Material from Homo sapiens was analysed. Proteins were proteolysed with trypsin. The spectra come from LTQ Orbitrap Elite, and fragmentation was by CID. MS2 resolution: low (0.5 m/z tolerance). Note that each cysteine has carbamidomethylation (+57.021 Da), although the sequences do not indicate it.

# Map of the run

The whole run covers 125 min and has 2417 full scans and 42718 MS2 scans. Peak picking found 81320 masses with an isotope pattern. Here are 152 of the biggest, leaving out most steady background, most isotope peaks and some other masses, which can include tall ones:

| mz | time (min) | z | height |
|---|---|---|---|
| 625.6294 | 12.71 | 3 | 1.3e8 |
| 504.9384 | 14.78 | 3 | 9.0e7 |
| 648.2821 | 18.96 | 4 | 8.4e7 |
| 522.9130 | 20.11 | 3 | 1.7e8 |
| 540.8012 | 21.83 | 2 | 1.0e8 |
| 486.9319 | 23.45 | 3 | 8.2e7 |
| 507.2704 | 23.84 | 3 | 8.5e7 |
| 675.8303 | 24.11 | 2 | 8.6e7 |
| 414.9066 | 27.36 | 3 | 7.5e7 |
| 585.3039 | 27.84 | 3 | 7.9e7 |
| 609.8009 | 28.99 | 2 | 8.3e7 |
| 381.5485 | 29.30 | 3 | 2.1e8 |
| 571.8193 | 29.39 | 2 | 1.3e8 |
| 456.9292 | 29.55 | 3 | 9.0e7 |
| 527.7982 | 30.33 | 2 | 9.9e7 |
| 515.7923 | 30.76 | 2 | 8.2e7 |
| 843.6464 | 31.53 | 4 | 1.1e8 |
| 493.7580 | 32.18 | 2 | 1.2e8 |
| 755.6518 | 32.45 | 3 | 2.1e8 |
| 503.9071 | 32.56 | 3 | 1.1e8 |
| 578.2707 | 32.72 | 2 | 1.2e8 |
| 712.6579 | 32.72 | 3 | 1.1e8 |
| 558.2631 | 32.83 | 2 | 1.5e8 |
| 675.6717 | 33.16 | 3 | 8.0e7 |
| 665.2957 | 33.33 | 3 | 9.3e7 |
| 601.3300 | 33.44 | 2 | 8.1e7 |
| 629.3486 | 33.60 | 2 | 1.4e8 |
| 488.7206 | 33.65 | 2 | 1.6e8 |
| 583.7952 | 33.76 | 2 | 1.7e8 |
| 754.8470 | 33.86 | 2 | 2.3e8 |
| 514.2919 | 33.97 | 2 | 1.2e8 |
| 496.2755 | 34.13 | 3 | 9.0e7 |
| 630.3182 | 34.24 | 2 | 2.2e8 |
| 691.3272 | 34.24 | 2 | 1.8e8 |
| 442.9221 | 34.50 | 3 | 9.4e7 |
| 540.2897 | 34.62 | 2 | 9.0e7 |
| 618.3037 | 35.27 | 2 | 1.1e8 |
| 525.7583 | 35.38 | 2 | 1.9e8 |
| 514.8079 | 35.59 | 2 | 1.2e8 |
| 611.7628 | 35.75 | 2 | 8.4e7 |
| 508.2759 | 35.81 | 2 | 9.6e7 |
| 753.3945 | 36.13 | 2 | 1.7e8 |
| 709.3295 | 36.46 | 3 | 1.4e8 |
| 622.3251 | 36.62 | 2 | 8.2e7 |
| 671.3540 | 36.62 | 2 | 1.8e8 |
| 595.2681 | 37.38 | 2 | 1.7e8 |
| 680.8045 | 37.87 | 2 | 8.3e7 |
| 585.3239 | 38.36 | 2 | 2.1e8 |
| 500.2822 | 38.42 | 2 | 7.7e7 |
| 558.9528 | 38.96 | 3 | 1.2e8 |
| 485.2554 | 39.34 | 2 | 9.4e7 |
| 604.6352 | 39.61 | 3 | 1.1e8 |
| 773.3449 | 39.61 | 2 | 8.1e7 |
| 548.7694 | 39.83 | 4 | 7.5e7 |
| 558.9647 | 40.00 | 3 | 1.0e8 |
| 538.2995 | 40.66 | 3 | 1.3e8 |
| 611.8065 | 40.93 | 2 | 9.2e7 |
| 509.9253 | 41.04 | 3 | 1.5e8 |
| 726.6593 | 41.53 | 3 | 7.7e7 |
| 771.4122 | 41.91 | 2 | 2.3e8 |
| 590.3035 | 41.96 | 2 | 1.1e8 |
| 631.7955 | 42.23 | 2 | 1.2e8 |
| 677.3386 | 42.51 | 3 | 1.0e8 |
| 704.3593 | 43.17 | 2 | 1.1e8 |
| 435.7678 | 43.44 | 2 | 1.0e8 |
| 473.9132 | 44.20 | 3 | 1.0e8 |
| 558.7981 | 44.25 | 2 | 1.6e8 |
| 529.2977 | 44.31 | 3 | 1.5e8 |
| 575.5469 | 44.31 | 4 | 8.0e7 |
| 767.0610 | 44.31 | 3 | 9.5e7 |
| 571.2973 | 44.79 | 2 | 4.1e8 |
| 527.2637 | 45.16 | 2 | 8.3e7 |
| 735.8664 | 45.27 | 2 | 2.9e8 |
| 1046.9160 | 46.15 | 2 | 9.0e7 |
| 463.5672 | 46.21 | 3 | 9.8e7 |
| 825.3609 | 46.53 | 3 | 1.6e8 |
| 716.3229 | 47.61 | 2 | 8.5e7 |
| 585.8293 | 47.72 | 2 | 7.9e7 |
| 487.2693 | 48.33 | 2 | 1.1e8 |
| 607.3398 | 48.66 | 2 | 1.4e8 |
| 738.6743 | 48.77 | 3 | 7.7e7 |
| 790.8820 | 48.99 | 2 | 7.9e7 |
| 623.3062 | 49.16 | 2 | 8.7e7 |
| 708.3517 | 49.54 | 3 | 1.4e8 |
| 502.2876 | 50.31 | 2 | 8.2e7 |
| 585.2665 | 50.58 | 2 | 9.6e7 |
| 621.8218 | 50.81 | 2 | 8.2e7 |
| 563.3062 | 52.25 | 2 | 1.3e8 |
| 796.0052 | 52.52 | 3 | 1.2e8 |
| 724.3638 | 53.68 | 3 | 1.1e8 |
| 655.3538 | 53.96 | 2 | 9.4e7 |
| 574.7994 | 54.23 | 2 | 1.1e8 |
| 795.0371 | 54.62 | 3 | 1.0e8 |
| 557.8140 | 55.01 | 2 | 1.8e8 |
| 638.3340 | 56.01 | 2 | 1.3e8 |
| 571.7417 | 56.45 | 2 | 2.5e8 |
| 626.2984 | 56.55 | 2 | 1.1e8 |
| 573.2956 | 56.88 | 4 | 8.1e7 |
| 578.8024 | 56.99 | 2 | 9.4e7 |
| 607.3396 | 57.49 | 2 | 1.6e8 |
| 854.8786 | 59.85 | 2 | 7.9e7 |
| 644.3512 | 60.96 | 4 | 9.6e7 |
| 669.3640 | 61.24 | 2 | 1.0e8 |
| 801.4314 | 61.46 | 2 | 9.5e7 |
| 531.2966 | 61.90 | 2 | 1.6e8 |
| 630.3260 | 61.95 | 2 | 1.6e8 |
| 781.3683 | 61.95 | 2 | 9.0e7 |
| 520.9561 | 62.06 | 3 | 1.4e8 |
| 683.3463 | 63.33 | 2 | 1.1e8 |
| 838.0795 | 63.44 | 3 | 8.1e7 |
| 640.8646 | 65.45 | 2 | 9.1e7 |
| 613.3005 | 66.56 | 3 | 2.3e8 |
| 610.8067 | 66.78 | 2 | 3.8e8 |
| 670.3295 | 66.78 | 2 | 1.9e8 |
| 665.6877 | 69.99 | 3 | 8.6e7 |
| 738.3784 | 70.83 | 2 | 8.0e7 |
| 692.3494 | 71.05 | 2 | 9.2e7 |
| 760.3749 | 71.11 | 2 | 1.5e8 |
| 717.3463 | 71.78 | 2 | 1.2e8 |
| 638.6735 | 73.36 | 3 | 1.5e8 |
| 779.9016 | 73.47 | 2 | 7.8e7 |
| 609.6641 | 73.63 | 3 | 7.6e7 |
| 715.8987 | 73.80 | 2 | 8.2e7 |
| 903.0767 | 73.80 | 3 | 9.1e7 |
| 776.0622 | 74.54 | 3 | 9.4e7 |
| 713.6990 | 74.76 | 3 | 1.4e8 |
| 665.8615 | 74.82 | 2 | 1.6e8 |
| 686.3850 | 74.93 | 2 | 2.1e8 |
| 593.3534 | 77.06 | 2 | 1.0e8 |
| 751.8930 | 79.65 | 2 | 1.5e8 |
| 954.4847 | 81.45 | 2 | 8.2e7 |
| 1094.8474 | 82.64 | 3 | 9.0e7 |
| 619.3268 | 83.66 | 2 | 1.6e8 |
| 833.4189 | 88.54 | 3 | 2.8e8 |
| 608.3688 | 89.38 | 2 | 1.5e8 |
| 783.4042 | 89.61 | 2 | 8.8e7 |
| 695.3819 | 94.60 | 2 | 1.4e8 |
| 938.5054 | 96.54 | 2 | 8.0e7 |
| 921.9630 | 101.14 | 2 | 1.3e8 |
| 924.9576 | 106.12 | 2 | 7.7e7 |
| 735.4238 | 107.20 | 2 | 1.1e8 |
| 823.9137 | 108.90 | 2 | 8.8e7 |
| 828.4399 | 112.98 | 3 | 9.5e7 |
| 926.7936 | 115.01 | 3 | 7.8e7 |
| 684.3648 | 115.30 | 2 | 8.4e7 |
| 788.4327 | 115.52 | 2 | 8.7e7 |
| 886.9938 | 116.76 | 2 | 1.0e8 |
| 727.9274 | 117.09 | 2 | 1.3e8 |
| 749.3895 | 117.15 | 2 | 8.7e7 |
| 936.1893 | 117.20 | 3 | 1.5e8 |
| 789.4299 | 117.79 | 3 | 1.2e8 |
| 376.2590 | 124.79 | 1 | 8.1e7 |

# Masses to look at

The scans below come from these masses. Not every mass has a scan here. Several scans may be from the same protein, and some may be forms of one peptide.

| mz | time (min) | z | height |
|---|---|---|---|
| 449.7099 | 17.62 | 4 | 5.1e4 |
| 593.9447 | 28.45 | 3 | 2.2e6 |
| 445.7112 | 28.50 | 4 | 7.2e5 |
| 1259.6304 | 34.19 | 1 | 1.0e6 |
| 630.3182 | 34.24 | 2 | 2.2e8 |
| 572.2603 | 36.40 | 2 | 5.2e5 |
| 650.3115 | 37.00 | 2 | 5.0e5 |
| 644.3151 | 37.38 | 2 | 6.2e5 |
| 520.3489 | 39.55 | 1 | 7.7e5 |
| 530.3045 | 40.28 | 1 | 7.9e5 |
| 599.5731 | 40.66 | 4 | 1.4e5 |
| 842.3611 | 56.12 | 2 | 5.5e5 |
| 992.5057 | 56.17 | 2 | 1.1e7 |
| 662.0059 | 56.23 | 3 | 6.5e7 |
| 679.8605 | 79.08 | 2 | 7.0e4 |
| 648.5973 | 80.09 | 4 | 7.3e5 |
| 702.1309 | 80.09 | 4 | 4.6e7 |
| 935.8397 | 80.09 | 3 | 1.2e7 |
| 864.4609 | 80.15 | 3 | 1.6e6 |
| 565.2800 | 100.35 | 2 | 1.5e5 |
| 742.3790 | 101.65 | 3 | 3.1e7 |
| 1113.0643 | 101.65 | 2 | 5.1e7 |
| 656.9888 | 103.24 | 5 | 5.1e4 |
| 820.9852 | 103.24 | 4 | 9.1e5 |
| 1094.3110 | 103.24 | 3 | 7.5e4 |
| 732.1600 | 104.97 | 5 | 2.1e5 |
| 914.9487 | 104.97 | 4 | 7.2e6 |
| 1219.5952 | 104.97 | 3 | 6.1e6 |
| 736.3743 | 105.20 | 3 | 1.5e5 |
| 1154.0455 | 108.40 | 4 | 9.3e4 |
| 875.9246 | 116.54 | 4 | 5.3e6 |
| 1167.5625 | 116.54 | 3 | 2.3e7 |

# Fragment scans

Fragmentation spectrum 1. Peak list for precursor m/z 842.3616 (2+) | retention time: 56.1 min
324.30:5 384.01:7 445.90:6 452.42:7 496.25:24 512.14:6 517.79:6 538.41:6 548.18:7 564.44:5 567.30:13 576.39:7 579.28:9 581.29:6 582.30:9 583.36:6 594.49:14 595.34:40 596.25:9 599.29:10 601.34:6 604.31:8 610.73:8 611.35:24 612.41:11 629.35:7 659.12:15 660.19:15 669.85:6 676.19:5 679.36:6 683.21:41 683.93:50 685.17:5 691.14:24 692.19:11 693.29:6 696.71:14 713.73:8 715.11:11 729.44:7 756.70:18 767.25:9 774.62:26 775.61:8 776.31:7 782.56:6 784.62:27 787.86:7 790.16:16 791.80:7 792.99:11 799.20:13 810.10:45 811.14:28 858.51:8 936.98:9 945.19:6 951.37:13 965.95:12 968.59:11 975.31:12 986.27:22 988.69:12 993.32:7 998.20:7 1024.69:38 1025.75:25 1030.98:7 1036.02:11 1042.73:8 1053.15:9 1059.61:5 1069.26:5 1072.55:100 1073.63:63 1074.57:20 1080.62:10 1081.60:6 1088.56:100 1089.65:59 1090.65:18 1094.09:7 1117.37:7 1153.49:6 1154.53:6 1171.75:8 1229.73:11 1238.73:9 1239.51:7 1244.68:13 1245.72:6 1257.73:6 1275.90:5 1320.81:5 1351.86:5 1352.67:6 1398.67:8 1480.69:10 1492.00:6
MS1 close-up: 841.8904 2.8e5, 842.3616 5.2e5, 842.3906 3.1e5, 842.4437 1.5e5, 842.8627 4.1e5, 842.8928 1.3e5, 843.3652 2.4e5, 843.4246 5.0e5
Sequence: ATLCSAEVCQCAEGK
Est. probability: 75%
Other candidates: other (confidence 25%)
Peaks accounted for:
mz,ion
564.44,y5
604.31,b6
951.37,y8
1080.62,y9
1081.60,y9 iso1
1238.73,y11
1398.67,y12
1480.69,b13

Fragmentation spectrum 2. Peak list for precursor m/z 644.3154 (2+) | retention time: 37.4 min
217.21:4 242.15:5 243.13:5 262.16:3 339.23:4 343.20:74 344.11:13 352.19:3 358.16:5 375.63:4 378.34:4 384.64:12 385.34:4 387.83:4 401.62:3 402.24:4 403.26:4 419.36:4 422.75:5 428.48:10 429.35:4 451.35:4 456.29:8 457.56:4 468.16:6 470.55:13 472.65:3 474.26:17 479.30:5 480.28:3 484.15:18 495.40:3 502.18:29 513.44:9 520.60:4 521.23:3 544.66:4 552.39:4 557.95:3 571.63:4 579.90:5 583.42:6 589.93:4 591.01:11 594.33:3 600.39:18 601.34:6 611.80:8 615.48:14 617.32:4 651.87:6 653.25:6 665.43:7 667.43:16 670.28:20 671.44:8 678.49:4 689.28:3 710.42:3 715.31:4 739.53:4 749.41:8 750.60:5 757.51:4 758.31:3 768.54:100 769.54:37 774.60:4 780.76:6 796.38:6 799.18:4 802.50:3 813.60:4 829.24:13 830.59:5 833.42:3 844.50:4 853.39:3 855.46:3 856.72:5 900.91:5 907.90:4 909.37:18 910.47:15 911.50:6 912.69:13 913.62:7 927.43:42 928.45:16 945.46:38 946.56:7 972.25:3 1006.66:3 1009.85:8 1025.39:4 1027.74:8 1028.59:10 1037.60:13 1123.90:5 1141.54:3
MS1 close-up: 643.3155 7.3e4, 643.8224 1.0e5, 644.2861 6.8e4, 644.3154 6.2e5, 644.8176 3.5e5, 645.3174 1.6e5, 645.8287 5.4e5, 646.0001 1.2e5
Sequence: EMS[Formyl]GSPASGIPVK
Est. probability: 80%
Other candidates: [Formyl]-EMSGSPASGIPVK (confidence 5%)
Localization is not certain.
Peaks accounted for (top candidate):
mz,ion
343.20,y3
358.16,b3-H2O
428.48,y9 2+
456.29,y4
495.40,y5-H2O
502.18,b5-H2O
513.44,y5
583.42,y6-NH3
600.39,y6
601.34,y6 iso1
617.32,b6
670.28,b7-H2O
671.44,y7
768.54,y8
769.54,y8 iso1
855.46,y9
912.69,y10
913.62,y10 iso1
927.43,b10-H2O
928.45,b10-H2O iso1
945.46,b10
946.56,b10 iso1
1141.54,b12

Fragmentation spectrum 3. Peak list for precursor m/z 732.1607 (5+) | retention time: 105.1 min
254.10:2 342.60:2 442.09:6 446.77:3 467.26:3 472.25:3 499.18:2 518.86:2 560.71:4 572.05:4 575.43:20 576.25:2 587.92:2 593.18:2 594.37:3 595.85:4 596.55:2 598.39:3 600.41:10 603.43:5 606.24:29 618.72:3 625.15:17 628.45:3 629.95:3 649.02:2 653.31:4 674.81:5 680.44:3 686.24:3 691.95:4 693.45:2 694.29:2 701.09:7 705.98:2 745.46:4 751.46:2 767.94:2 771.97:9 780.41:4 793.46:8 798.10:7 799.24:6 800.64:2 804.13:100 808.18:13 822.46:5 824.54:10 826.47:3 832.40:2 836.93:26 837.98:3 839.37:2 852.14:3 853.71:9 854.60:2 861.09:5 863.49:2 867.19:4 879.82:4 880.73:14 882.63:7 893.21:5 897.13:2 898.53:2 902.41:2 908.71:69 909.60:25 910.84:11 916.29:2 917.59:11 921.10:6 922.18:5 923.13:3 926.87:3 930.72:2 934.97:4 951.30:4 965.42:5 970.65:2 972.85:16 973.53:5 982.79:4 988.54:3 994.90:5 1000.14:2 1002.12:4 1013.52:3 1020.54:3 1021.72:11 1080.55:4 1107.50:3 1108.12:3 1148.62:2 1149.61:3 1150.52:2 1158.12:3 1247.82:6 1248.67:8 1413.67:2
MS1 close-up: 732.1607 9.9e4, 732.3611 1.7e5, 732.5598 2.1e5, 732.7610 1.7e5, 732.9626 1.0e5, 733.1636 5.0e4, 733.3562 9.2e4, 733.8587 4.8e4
Sequence: ECVGFEAVQEVPVGLVQPASATLYDYYNPERR
Est. probability: 90%
Peaks accounted for:
mz,ion
575.43,b10 2+ or b5-H2O
593.18,b5
625.15,b11 2+
653.31,y5-H2O
793.46,b7
804.13,y21 3+
808.18,b15 2+
824.54,y13 2+
836.93,y22 3+
908.71,y15 2+
972.85,y16 2+
1020.54,b9
1021.72,y17 2+
1149.61,b10
1150.52,b10 iso1
1248.67,b11

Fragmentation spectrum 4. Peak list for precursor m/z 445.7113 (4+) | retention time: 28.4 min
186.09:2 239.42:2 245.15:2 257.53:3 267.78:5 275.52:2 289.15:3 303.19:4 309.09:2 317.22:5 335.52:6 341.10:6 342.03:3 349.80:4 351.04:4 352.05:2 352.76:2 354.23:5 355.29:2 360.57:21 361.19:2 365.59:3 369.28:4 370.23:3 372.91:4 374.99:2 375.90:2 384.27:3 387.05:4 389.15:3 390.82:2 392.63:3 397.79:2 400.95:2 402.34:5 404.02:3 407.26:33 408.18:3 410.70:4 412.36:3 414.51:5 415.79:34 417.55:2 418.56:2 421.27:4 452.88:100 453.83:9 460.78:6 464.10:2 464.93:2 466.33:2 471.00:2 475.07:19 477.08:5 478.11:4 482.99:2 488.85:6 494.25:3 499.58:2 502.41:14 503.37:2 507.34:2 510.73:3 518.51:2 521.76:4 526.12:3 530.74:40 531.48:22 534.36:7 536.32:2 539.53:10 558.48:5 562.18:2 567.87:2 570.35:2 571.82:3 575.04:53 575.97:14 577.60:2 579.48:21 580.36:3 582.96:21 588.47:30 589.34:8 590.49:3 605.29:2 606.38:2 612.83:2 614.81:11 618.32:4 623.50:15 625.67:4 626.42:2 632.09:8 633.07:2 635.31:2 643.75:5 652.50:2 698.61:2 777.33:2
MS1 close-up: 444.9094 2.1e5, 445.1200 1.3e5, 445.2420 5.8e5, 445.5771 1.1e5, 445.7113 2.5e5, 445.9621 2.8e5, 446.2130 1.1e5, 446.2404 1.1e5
Sequence: RCCQDGVTRLPMMR
Est. probability: 99%
Peaks accounted for:
mz,ion
317.22,b2
360.57,b5 2+
452.88,y7 2+
477.08,b3
502.41,y8 2+
530.74,y9 2+
579.48,y10-H2O 2+
588.47,y10 2+
605.29,b4
614.81,b10-H2O 2+
777.33,b6

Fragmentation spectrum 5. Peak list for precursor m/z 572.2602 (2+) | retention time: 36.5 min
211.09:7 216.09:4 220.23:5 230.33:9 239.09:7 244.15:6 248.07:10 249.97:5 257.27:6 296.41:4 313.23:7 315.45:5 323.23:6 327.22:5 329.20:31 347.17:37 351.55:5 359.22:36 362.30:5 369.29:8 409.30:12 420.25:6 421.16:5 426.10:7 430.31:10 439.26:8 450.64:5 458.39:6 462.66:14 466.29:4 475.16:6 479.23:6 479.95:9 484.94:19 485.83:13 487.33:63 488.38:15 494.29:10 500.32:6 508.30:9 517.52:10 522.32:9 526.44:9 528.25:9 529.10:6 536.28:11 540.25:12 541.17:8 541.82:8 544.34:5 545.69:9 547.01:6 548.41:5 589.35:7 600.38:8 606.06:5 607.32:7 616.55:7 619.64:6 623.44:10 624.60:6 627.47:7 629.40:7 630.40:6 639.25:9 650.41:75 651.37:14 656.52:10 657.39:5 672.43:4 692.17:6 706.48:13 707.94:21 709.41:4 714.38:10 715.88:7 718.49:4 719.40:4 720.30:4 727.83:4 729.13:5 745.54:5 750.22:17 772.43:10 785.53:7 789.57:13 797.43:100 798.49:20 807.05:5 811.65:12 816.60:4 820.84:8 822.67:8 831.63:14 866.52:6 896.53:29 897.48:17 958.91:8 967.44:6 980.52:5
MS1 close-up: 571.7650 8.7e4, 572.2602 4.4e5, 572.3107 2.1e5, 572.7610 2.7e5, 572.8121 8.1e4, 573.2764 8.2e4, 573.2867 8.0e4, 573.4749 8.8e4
Sequence: CSVFYGAPS[Formyl]K
Est. probability: 85%
Other candidates: other (confidence 15%)
Peaks accounted for:
mz,ion
248.07,b2
329.20,b3-H2O
347.17,b3
359.22,y3
430.31,y4
466.29,a4
487.33,y5
488.38,y5 iso1
494.29,b4
639.25,b5-H2O
650.41,y6
651.37,y6 iso1
714.38,b6
797.43,y7
798.49,y7 iso1
896.53,y8
897.48,y8 iso1

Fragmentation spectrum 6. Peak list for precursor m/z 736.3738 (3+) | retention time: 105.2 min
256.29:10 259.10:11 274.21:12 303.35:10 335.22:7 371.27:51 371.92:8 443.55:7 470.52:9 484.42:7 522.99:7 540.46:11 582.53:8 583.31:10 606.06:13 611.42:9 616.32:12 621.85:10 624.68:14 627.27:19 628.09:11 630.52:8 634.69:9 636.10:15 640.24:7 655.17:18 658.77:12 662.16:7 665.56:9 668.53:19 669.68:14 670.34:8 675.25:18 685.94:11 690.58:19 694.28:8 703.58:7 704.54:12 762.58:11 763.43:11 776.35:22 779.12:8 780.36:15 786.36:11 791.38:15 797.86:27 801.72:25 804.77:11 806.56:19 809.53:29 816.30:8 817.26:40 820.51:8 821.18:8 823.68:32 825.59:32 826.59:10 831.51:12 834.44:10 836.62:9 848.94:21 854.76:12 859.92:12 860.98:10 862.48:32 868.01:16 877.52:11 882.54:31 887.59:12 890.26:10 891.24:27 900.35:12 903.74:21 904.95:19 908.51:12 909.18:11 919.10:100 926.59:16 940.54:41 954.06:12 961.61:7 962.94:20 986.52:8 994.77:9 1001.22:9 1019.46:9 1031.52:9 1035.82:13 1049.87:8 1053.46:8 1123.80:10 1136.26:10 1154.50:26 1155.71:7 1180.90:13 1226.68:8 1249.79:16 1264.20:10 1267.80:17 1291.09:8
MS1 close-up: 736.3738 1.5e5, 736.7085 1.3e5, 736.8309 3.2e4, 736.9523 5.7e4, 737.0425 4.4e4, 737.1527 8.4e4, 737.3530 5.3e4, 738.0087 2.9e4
Sequence: ALEILQEEDLIDED[Dehydrated]DIPVR
Est. probability: 45%
Other candidates: ALEILQEEDLID[Dehydrated]EDDIPVR (confidence 20%); ALEILQEEDLIDEDD[Dehydrated]IPVR (confidence 15%); ALEILQEEDLIDE[Dehydrated]DDIPVR (confidence 10%)
Localization is not certain.
Peaks accounted for (top candidate):
mz,ion
256.29,y2-H2O
274.21,y2
371.27,y3
484.42,y4
540.46,b5
582.53,y5-NH3
634.69,b11 2+
668.53,b6
825.59,y7
826.59,y7 iso1
834.44,y14 2+
862.48,b15 2+
891.24,y15 2+
919.10,b16 2+
926.59,b8
940.54,y8
1267.80,b11

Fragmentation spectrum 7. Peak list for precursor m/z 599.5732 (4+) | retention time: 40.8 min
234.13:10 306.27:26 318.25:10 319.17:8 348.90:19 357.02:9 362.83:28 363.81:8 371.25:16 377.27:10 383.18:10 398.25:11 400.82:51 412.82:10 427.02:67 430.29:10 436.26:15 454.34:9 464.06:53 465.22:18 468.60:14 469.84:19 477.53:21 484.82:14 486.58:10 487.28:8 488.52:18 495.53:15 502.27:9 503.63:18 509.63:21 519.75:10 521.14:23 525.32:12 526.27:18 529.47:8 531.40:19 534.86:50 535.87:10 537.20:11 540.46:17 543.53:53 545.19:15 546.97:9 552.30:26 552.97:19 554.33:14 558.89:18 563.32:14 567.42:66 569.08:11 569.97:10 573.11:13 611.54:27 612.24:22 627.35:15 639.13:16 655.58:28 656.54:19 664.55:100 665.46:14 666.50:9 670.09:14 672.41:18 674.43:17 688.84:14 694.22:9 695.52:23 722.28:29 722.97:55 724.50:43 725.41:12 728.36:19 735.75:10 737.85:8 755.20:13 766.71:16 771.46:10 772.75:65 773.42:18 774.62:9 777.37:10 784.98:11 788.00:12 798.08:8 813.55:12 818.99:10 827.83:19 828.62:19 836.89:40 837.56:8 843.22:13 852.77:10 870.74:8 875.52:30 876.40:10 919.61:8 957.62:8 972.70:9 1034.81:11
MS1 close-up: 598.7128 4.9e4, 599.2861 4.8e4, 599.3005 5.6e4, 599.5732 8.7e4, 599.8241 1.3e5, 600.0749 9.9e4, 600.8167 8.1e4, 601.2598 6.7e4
Sequence: RGHLFLQTDQPIYNPGQRVR
Est. probability: 99%
Peaks accounted for:
mz,ion
400.82,y10 3+
427.02,b7 2+
430.29,y3
477.53,b8 2+
534.86,b9 2+
611.54,b5
664.55,y11 2+
724.50,b6
725.41,b6 iso1
772.75,y13 2+
836.89,y14 2+
919.61,b16 2+

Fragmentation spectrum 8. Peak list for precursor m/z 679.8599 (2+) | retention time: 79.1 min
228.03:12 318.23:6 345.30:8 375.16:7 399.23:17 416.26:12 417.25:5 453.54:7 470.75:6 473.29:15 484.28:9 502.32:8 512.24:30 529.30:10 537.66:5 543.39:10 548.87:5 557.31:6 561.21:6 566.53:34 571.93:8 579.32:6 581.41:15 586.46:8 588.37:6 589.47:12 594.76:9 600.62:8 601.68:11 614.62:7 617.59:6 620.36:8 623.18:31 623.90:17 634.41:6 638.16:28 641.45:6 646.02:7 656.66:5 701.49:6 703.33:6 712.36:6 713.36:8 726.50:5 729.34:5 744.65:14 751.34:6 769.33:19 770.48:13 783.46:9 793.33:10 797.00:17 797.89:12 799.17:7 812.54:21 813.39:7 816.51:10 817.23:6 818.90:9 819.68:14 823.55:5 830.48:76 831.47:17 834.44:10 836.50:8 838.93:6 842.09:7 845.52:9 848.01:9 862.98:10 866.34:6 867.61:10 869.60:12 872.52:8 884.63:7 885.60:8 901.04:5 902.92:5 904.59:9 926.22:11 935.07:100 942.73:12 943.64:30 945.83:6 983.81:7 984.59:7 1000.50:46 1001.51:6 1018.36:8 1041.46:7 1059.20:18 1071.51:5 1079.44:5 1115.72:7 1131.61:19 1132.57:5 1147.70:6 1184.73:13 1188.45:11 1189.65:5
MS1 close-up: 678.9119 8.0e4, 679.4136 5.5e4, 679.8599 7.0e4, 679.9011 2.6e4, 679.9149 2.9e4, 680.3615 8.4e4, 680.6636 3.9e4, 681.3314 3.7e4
Sequence: LNMGIT[Formyl]DLQGLR
Est. probability: 85%
Other candidates: other (confidence 15%)
Peaks accounted for:
mz,ion
228.03,b2
345.30,y3
399.23,b4-NH3
416.26,b4
473.29,y4
512.24,b5-NH3
529.30,b5
566.53,y10 2+
586.46,y5
623.18,y11 2+
641.45,b6-NH3
701.49,y6
812.54,y7-H2O
830.48,y7
831.47,y7 iso1
943.64,y8
1000.50,y9
1001.51,y9 iso1
1071.51,b10
1131.61,y10
1132.57,y10 iso1
1184.73,b11

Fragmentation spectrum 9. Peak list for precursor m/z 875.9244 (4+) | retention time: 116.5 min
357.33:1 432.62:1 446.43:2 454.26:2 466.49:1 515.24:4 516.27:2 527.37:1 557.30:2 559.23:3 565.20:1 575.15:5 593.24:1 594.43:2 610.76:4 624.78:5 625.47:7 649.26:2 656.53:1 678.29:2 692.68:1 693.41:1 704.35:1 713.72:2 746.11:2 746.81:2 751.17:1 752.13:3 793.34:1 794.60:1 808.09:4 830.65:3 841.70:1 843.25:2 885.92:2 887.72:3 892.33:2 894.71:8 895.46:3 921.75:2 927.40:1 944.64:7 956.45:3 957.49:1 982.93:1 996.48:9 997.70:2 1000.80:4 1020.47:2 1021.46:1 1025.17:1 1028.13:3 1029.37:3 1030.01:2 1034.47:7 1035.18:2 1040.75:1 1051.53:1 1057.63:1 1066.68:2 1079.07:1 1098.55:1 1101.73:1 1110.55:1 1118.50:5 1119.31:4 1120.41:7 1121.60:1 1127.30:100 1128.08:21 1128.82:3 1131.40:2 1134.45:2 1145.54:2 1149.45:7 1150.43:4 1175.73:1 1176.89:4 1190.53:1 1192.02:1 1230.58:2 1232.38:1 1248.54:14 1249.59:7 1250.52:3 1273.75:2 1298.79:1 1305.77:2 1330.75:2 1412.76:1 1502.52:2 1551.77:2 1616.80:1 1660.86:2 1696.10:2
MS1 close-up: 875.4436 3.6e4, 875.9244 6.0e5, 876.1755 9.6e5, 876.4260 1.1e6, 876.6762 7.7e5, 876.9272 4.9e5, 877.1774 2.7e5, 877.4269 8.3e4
Against scan 3, the neutral mass is about 156.10 Da lighter. The peaks in common include that scan's b10, b11 and b15 2+. Moved by the same mass, divided by the ion's charge: scan 3's y15 2+ to 830.65 (y14 2+ here), y16 2+ to 894.71 (y15 2+ here).
Sequence: ECVGFEAVQEVPVGLVQPASATLYDYYNPER
Est. probability: 99%
Peaks accounted for:
mz,ion
515.24,y4
678.29,y5
808.09,b15 2+
830.65,y14 2+
894.71,y15 2+
956.45,y7
957.49,y7 iso1
996.48,b19-H2O 2+
1000.80,y17 2+
1127.30,y20 2+
1131.40,b10-H2O
1149.45,b10
1150.43,b10 iso1
1176.89,y21 2+
1248.54,b11
1249.59,b11 iso1

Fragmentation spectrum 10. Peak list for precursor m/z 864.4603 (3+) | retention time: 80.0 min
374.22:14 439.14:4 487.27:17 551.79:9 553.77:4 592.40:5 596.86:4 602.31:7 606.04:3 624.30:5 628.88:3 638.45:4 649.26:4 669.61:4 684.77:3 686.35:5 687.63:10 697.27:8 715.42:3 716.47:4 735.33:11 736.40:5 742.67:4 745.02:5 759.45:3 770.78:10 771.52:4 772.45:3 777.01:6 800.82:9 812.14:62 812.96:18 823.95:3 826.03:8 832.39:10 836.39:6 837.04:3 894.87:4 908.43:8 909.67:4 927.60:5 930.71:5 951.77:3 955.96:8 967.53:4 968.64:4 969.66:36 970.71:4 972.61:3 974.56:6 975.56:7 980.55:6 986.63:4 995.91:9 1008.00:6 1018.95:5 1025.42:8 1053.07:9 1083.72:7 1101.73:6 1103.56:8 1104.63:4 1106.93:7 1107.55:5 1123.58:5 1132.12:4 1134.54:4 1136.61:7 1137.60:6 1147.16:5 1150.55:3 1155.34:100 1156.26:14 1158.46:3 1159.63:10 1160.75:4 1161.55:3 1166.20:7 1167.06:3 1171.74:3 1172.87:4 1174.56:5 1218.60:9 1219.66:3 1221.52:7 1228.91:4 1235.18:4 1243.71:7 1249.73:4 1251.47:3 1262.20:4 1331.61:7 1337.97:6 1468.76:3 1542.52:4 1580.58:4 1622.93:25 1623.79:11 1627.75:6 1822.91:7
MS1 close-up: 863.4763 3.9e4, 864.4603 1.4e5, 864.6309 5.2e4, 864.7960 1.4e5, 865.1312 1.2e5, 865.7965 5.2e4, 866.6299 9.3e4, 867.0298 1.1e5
Sequence: PGKPYILTVPGHLDEMQLDIQAR
Est. probability: 99%
Peaks accounted for:
mz,ion
374.22,y3
487.27,y4
602.31,y5
638.45,b6-H2O
687.63,b13 2+
715.42,y6
735.33,y12 2+
745.02,b14 2+
770.78,y20 3+
812.14,y14 2+
832.39,y22 3+
969.66,b9
970.71,b9 iso1
974.56,y8
995.91,b18 2+
1053.07,b19 2+
1103.56,y9
1104.63,y9 iso1
1123.58,b11
1155.34,y20 2+
1218.60,y10
1219.66,y10 iso1
1243.71,b12-NH3
1331.61,y11
1468.76,y12
1622.93,y14
1623.79,y14 iso1
1822.91,y16

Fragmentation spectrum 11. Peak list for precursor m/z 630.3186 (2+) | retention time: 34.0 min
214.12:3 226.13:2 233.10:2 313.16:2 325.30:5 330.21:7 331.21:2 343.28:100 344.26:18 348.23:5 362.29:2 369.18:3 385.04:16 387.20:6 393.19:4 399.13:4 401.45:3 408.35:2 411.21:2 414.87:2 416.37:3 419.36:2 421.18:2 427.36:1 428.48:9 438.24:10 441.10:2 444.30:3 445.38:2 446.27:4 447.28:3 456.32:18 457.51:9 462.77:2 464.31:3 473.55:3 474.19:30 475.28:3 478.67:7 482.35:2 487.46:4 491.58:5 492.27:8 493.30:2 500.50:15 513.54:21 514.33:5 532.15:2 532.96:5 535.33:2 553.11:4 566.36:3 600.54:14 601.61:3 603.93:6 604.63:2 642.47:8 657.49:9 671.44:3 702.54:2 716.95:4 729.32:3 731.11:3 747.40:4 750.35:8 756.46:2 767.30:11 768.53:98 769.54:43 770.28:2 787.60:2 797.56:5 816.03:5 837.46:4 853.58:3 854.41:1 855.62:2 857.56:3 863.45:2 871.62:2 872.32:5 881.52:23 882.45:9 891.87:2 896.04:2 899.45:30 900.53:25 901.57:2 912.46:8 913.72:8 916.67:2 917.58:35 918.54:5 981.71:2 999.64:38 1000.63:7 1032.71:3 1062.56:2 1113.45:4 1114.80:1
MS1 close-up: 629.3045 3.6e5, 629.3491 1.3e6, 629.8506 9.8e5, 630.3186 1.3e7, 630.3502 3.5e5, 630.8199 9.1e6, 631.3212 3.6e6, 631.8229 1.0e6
Sequence: EMSGSPASGIPVK
Est. probability: 99%
Peaks accounted for:
mz,ion
233.10,a2
325.30,y3-H2O
330.21,b3-H2O
343.28,y3
348.23,b3
385.04,y8 2+
387.20,b4-H2O
428.48,y9 2+
438.24,y4-H2O
456.32,y4
464.31,a5
474.19,b5-H2O
475.28,b5-H2O iso1
492.27,b5
493.30,b5 iso1
500.50,y11 2+
513.54,y5
600.54,y6
601.61,y6 iso1
642.47,b7-H2O
671.44,y7
729.32,b8-H2O
747.40,b8
768.53,y8
769.54,y8 iso1
837.46,y9-H2O
855.62,y9
899.45,b10-H2O
917.58,b10
918.54,b10 iso1
981.71,y11-H2O
999.64,y11
1000.63,y11 iso1

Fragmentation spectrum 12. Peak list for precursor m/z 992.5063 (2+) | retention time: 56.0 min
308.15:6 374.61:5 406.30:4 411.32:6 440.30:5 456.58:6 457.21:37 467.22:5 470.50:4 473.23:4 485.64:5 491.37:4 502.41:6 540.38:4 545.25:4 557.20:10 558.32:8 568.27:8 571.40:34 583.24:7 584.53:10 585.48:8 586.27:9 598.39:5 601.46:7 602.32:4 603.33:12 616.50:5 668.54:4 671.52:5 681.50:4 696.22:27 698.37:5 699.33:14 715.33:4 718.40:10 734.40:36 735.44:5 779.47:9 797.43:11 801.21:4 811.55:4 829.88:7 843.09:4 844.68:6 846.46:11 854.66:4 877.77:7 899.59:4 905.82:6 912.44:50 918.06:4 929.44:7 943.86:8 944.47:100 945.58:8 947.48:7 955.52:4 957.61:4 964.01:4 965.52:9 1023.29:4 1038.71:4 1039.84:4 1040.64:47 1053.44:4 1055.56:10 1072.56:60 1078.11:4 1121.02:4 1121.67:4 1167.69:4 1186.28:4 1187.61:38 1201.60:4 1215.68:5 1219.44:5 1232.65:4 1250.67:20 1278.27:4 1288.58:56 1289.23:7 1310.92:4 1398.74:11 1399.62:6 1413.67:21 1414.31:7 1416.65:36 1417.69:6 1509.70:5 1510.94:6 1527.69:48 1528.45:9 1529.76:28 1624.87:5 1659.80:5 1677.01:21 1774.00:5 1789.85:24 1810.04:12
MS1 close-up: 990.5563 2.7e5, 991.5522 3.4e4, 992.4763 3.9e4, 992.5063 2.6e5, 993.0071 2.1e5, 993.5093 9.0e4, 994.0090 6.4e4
Sequence: GHLFLQTDQPIYNPGQR
Est. probability: 99%
Peaks accounted for:
mz,ion
308.15,b3
440.30,y4-NH3
457.21,y4
540.38,a5
568.27,b5
571.40,y5
696.22,b6
734.40,y6
735.44,y6 iso1
779.47,b7-H2O
797.43,b7
912.44,b8
944.47,y8
945.58,y8 iso1
964.01,y16 2+
1040.64,b9
1055.56,y9-NH3
1072.56,y9
1187.61,y10
1232.65,b11-H2O
1250.67,b11
1288.58,y11
1398.74,y12-H2O
1413.67,b12
1416.65,y12
1417.69,y12 iso1
1509.70,b13-H2O
1527.69,b13
1529.76,y13
1624.87,b14
1659.80,y14-NH3
1677.01,y14
1789.85,y15
1810.04,b16

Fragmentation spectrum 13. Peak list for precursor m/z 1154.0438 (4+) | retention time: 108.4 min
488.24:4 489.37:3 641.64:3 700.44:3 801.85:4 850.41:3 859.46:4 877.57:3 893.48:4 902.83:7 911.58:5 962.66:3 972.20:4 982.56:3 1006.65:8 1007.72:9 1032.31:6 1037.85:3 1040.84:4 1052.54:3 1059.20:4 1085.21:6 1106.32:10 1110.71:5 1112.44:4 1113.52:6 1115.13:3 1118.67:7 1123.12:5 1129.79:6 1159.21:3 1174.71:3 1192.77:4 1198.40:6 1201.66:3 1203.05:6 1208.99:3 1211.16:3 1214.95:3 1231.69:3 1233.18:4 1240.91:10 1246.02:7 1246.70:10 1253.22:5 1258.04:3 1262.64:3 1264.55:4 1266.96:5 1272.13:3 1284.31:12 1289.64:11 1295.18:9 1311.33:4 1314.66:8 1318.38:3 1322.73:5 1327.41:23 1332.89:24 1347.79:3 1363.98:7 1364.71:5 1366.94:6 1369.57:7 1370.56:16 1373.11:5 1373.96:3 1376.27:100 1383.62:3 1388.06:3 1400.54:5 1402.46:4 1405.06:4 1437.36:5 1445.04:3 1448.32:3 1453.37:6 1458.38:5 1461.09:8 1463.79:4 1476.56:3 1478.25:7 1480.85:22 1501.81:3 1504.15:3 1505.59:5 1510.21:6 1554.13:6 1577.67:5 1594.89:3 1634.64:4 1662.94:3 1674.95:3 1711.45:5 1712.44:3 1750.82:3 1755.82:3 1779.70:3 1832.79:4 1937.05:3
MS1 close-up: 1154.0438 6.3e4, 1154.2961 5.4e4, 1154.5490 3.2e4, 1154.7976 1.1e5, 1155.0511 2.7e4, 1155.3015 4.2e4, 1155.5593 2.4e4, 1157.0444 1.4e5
Sequence: LEPGKEYLIMGLDGATYDLEGHPQYLLDSNSWIEEM[Oxidation]PSER picked at isotope +1
Est. probability: 65%
Other candidates: LEPGKEYLIMGLDGATYDLEGHPQYLLDSN[Deamidated]SWIEEM[Oxidation]PSER (confidence 10%); LEPGKEYLIMGLDGATYDLEGHPQ[Deamidated]YLLDSNSWIEEM[Oxidation]PSER (confidence 10%); other (confidence 15%)
Peaks accounted for (top candidate):
mz,ion
488.24,y4
893.48,y7
1006.65,y8 or b27 3+
1106.32,b30-NH3 3+ or b30-H2O 3+
1174.71,b10
1231.69,b11
1240.91,b33 3+
1480.85,y12

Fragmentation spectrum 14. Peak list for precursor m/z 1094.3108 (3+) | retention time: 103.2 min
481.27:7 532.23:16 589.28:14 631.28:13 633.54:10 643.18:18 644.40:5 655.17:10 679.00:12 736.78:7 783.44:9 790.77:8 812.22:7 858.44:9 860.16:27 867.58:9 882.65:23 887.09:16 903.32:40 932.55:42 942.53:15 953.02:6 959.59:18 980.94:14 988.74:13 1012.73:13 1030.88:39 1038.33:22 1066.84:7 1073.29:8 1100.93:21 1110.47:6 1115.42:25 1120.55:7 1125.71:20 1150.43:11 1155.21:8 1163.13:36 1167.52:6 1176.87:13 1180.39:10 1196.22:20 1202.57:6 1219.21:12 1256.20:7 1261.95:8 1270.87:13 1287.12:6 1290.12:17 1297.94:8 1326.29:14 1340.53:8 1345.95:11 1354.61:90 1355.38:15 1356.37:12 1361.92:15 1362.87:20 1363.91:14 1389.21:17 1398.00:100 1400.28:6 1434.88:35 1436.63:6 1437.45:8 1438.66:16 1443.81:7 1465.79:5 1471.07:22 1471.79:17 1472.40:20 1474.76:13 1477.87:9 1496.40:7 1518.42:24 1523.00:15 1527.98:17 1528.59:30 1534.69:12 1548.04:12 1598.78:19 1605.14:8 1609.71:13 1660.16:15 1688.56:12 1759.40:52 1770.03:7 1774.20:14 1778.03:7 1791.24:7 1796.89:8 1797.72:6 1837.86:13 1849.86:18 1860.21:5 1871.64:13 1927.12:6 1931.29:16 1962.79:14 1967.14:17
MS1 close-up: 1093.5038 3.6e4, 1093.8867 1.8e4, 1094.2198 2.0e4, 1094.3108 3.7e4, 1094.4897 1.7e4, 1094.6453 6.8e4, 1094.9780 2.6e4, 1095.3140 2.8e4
Sequence: LLLFSPSVVHLGVPLSVGVQLQDVPRGQVVK
Est. probability: 99%
Peaks accounted for:
mz,ion
783.44,y7
882.65,y8
903.32,y26 3+
932.55,y27 3+
1038.33,y20 2+
1125.71,y10
1163.13,y22 2+
1354.61,y26 2+
1362.87,b13
1363.91,b13 iso1
1398.00,y27 2+
1465.79,y13
1471.79,y28 2+
1518.42,b29 2+
1523.00,y14
1527.98,y29 2+
1660.16,b16
1759.40,b17

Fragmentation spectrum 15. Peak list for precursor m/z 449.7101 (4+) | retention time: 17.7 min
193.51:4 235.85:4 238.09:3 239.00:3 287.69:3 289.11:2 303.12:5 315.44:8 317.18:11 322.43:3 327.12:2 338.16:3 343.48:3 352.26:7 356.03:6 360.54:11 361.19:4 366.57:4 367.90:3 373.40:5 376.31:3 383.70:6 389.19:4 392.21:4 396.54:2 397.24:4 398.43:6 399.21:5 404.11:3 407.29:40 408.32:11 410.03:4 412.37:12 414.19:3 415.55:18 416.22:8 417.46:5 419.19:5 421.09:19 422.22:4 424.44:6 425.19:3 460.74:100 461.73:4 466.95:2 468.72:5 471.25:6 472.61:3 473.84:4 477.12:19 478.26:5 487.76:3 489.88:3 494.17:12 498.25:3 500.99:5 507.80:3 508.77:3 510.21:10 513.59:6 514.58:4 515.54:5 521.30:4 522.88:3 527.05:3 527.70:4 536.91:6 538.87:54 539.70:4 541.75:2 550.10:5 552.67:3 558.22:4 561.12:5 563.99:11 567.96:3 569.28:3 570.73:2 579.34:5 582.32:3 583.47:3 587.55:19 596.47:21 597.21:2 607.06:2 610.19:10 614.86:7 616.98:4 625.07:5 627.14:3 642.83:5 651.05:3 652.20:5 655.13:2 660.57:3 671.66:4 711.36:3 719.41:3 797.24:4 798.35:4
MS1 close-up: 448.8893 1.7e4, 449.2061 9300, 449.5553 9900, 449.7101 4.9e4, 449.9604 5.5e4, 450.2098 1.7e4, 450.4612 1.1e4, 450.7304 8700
Compared with scan 4, this peptide measures about 16.00 Da heavier. Recurring here: scan 4's b2, b3 and b5 2+. Moved by the same mass, divided by the ion's charge: scan 4's y7 2+ to 460.74, y8 2+ to 510.21, y9 2+ to 538.87, y10 2+ to 596.47.
Sequence: RCCQDGVTRLPM[Oxidation]MR
Est. probability: 70%
Other candidates: RCCQDGVTRLPMM[Oxidation]R (confidence 25%)
Localization is not certain.
Peaks accounted for (top candidate):
mz,ion
317.18,b2
360.54,b5 2+
460.74,y7 2+
477.12,b3
478.26,b3 iso1
494.17,y12 3+
510.21,y8 2+
538.87,y9 2+
596.47,y10 2+

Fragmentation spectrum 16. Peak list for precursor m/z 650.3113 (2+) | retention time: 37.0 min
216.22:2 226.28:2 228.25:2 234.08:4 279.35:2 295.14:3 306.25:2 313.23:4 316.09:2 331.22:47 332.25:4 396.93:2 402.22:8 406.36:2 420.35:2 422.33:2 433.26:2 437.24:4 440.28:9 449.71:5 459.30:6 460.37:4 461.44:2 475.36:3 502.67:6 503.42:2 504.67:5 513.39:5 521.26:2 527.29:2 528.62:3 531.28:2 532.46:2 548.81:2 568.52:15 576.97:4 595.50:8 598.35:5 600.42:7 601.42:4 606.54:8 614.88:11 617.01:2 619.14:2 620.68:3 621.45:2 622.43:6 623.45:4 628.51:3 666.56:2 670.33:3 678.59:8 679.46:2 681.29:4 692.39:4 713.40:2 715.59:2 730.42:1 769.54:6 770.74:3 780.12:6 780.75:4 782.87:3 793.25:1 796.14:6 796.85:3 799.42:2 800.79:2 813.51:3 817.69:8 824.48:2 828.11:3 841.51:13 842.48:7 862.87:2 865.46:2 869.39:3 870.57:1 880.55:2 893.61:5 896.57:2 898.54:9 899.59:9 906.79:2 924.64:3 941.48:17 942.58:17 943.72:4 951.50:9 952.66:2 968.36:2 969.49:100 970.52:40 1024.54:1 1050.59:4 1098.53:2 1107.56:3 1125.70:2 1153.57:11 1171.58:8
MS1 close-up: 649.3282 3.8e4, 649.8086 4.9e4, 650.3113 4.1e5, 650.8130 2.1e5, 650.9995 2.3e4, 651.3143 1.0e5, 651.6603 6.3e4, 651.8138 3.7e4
Sequence: [Formyl]-RCSVFYGAPSK
Est. probability: 75%
Other candidates: RCS[Formyl]VFYGAPSK (confidence 10%); other (confidence 15%)
Localization is not certain.
Peaks accounted for (top candidate):
mz,ion
234.08,y2
313.23,y3-H2O
331.22,y3
402.22,y4
459.30,y5
503.42,a4
513.39,b4-H2O
531.28,b4
622.43,y6
678.59,b5
679.46,b5 iso1
769.54,y7
770.74,y7 iso1
841.51,b6
842.48,b6 iso1
880.55,b7-H2O
898.54,b7
941.48,a8
951.50,b8-H2O
952.66,b8-H2O iso1
969.49,b8
970.52,b8 iso1
1098.53,y10-NH3
1153.57,b10

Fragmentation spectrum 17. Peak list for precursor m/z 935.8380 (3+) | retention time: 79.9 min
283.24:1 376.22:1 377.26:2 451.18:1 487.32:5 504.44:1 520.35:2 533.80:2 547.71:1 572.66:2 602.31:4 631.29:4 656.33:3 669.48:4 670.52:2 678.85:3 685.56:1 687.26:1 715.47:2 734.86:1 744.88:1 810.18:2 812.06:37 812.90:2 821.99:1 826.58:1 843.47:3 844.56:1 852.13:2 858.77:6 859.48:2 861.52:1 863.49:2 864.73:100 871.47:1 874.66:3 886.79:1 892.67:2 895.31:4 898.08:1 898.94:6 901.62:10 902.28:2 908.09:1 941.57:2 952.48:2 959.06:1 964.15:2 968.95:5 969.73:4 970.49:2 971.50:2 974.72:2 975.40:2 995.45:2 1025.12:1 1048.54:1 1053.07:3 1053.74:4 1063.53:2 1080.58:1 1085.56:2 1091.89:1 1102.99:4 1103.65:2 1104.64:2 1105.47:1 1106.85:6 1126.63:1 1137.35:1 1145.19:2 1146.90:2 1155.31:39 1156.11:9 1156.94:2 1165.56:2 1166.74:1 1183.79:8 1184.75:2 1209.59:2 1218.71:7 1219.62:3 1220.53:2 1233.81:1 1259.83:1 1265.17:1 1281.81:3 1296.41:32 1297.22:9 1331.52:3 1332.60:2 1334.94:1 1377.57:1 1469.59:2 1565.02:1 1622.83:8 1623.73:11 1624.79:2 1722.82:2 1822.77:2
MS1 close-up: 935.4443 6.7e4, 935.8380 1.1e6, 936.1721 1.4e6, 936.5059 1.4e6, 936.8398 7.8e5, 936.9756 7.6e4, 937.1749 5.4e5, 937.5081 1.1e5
Relative to scan 10, this peptide measures about 214.13 Da heavier. The peaks in common include scan 10's y4, y5, y10, y14, y14 2+ and y20 2+. Moved by the same mass: that scan's b9 to 1183.79 (b11 here).
Sequence: ITPGKPYILTVPGHLDEMQLDIQAR
Est. probability: 99%
Peaks accounted for:
mz,ion
487.32,y4
602.31,y5
669.48,b13 2+
812.06,y14 2+
843.47,y7
844.56,y7 iso1
864.73,y23 3+
1106.85,y19 2+
1155.31,y20 2+
1183.79,b11
1184.75,b11 iso1
1218.71,y10
1219.62,y10 iso1
1296.41,y23 2+
1622.83,y14

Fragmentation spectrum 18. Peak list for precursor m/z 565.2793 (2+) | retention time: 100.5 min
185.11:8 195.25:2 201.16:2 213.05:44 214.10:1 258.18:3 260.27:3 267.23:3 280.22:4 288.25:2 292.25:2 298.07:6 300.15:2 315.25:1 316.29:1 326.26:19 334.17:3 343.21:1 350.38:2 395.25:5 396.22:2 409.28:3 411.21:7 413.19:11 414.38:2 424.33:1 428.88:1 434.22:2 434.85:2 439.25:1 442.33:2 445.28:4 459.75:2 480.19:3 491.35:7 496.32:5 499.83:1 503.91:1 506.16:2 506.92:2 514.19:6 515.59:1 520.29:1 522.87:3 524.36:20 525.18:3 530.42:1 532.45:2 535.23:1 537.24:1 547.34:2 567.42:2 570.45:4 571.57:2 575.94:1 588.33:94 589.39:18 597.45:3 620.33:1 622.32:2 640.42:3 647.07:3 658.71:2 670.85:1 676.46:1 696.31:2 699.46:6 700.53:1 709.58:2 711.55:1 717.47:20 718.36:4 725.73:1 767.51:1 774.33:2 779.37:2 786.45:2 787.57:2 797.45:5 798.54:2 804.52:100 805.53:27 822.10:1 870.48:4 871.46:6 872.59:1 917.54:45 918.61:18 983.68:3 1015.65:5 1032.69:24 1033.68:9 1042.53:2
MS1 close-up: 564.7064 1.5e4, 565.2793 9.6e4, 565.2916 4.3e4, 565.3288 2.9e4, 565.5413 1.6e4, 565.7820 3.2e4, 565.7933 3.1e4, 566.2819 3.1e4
Sequence: PDISEPGTWK
Est. probability: 99%
Peaks accounted for:
mz,ion
185.11,a2
213.05,b2
326.26,b3
395.25,b4-H2O
396.22,b4-H2O iso1
413.19,b4
414.38,b4 iso1
491.35,y4
524.36,b5-H2O
525.18,b5-H2O iso1
570.45,y5-H2O
571.57,y5-H2O iso1
588.33,y5
589.39,y5 iso1
699.46,y6-H2O
700.53,y6-H2O iso1
717.47,y6
718.36,y6 iso1
786.45,y7-H2O
797.45,b8
798.54,b8 iso1
804.52,y7
805.53,y7 iso1
917.54,y8
918.61,y8 iso1
1015.65,y9-NH3
1032.69,y9
1033.68,y9 iso1

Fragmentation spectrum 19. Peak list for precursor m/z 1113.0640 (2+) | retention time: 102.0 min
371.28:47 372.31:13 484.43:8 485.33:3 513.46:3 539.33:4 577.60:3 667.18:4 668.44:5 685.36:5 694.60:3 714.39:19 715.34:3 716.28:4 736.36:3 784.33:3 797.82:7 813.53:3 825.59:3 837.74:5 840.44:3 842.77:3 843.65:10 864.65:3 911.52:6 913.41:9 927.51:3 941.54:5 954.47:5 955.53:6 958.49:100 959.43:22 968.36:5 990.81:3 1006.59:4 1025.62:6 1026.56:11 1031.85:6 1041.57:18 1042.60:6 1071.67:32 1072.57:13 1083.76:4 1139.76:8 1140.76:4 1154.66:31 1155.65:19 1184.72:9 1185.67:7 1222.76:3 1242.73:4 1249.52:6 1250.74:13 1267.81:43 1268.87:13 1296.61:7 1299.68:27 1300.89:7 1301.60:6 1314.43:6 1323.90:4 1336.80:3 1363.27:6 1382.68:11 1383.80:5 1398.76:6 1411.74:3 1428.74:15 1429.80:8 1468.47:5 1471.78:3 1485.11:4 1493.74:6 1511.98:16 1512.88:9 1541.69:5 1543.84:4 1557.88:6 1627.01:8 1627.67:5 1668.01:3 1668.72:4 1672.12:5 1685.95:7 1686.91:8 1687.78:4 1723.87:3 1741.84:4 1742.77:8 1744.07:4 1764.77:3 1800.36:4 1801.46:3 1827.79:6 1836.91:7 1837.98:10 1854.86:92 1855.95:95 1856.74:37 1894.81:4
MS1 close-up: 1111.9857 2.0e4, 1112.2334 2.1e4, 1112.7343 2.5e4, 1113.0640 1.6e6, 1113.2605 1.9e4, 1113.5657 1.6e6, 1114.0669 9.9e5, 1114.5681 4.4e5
Sequence: ALEILQEEDLIDEDDIPVR
Est. probability: 99%
Peaks accounted for:
mz,ion
371.28,y3
372.31,y3 iso1
484.43,y4
485.33,y4 iso1
668.44,b6
714.39,y6
715.34,y6 iso1
843.65,y14 2+ or y7
941.54,y8-NH3
958.49,y8
959.43,y8 iso1
1041.57,b9
1042.60,b9 iso1
1071.67,y9
1072.57,y9 iso1
1154.66,b10
1155.65,b10 iso1
1184.72,y10
1185.67,y10 iso1
1250.74,b11-NH3
1267.81,b11
1268.87,b11 iso1
1299.68,y11
1382.68,b12
1383.80,b12 iso1
1411.74,y12-NH3
1428.74,y12
1429.80,y12 iso1
1493.74,b13-H2O
1511.98,b13
1512.88,b13 iso1
1557.88,y13
1627.01,b14
1668.72,y14-NH3
1685.95,y14
1686.91,y14 iso1
1723.87,b15-H2O
1741.84,b15
1836.91,b16-H2O
1837.98,b16-NH3
1854.86,b16
1855.95,b16 iso1

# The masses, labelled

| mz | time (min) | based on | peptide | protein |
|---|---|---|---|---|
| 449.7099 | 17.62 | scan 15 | RCCQDGVTRLPM[Oxidation]MR (site uncertain) | C4B (or a close relative) |
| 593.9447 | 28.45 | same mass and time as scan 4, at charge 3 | RCCQDGVTRLPMMR | C4B (or a close relative) |
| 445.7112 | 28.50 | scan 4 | RCCQDGVTRLPMMR | C4B (or a close relative) |
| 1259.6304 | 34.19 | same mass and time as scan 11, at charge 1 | EMSGSPASGIPVK | C4B (or a close relative) |
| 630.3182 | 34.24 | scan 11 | EMSGSPASGIPVK | C4B (or a close relative) |
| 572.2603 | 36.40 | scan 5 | CSVFYGAPS[Formyl]K | C4B (or a close relative) |
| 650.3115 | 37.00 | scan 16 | [Formyl]-RCSVFYGAPSK (site uncertain) | C4B (or a close relative) |
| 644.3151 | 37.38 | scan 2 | EMS[Formyl]GSPASGIPVK (site uncertain) | C4B (or a close relative) |
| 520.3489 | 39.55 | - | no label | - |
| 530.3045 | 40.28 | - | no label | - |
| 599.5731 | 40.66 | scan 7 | RGHLFLQTDQPIYNPGQRVR | C4B (or a close relative) |
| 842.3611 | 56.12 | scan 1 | ATLCSAEVCQCAEGK (uncertain) | C4B (or a close relative), if the peptide is right |
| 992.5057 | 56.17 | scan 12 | GHLFLQTDQPIYNPGQR | C4B (or a close relative) |
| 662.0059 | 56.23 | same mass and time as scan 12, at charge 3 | GHLFLQTDQPIYNPGQR | C4B (or a close relative) |
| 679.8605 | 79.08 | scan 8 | LNMGIT[Formyl]DLQGLR | C4B (or a close relative) |
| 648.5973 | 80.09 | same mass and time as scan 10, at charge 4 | PGKPYILTVPGHLDEMQLDIQAR | C4B (or a close relative) |
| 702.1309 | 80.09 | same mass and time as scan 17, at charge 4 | ITPGKPYILTVPGHLDEMQLDIQAR | C4B (or a close relative) |
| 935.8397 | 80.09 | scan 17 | ITPGKPYILTVPGHLDEMQLDIQAR | C4B (or a close relative) |
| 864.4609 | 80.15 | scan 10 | PGKPYILTVPGHLDEMQLDIQAR | C4B (or a close relative) |
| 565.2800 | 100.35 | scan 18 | PDISEPGTWK | C4B (or a close relative) |
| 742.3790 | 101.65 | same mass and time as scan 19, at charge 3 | ALEILQEEDLIDEDDIPVR | C4B (or a close relative) |
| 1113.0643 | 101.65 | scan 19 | ALEILQEEDLIDEDDIPVR | C4B (or a close relative) |
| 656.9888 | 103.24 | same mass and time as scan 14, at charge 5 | LLLFSPSVVHLGVPLSVGVQLQDVPRGQVVK | C4B (or a close relative) |
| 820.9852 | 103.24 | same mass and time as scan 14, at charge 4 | LLLFSPSVVHLGVPLSVGVQLQDVPRGQVVK | C4B (or a close relative) |
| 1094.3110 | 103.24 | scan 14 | LLLFSPSVVHLGVPLSVGVQLQDVPRGQVVK | C4B (or a close relative) |
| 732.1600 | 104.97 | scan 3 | ECVGFEAVQEVPVGLVQPASATLYDYYNPERR | C4B (or a close relative) |
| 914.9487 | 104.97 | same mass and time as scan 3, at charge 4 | ECVGFEAVQEVPVGLVQPASATLYDYYNPERR | C4B (or a close relative) |
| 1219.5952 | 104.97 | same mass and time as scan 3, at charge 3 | ECVGFEAVQEVPVGLVQPASATLYDYYNPERR | C4B (or a close relative) |
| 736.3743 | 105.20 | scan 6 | ALEILQEEDLIDED[Dehydrated]DIPVR (site uncertain) | C4B (or a close relative) |
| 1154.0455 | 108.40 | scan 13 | LEPGKEYLIMGLDGATYDLEGHPQYLLDSNSWIEEM[Oxidation]PSER picked at isotope +1 (modification uncertain) | C4B (or a close relative) |
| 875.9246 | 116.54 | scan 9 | ECVGFEAVQEVPVGLVQPASATLYDYYNPER | C4B (or a close relative) |
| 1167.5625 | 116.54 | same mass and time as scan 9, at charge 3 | ECVGFEAVQEVPVGLVQPASATLYDYYNPER | C4B (or a close relative) |

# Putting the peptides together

- Scans 2, 3, 4, 5, 6, 7, 8, 9, 10, 11, 12, 13, 14, 15, 16, 17, 18 and 19: 15 peptides of Complement C4-B (C4B, P0C0L5). These scans cover residues 23-53, 138-157, 205-214, 245-269, 326-337, 392-404, 701-714, 757-775, 1534-1575 and 1677-1716 of its 1744 residues. Each could also come from a close relative. Scan 1 may belong here too.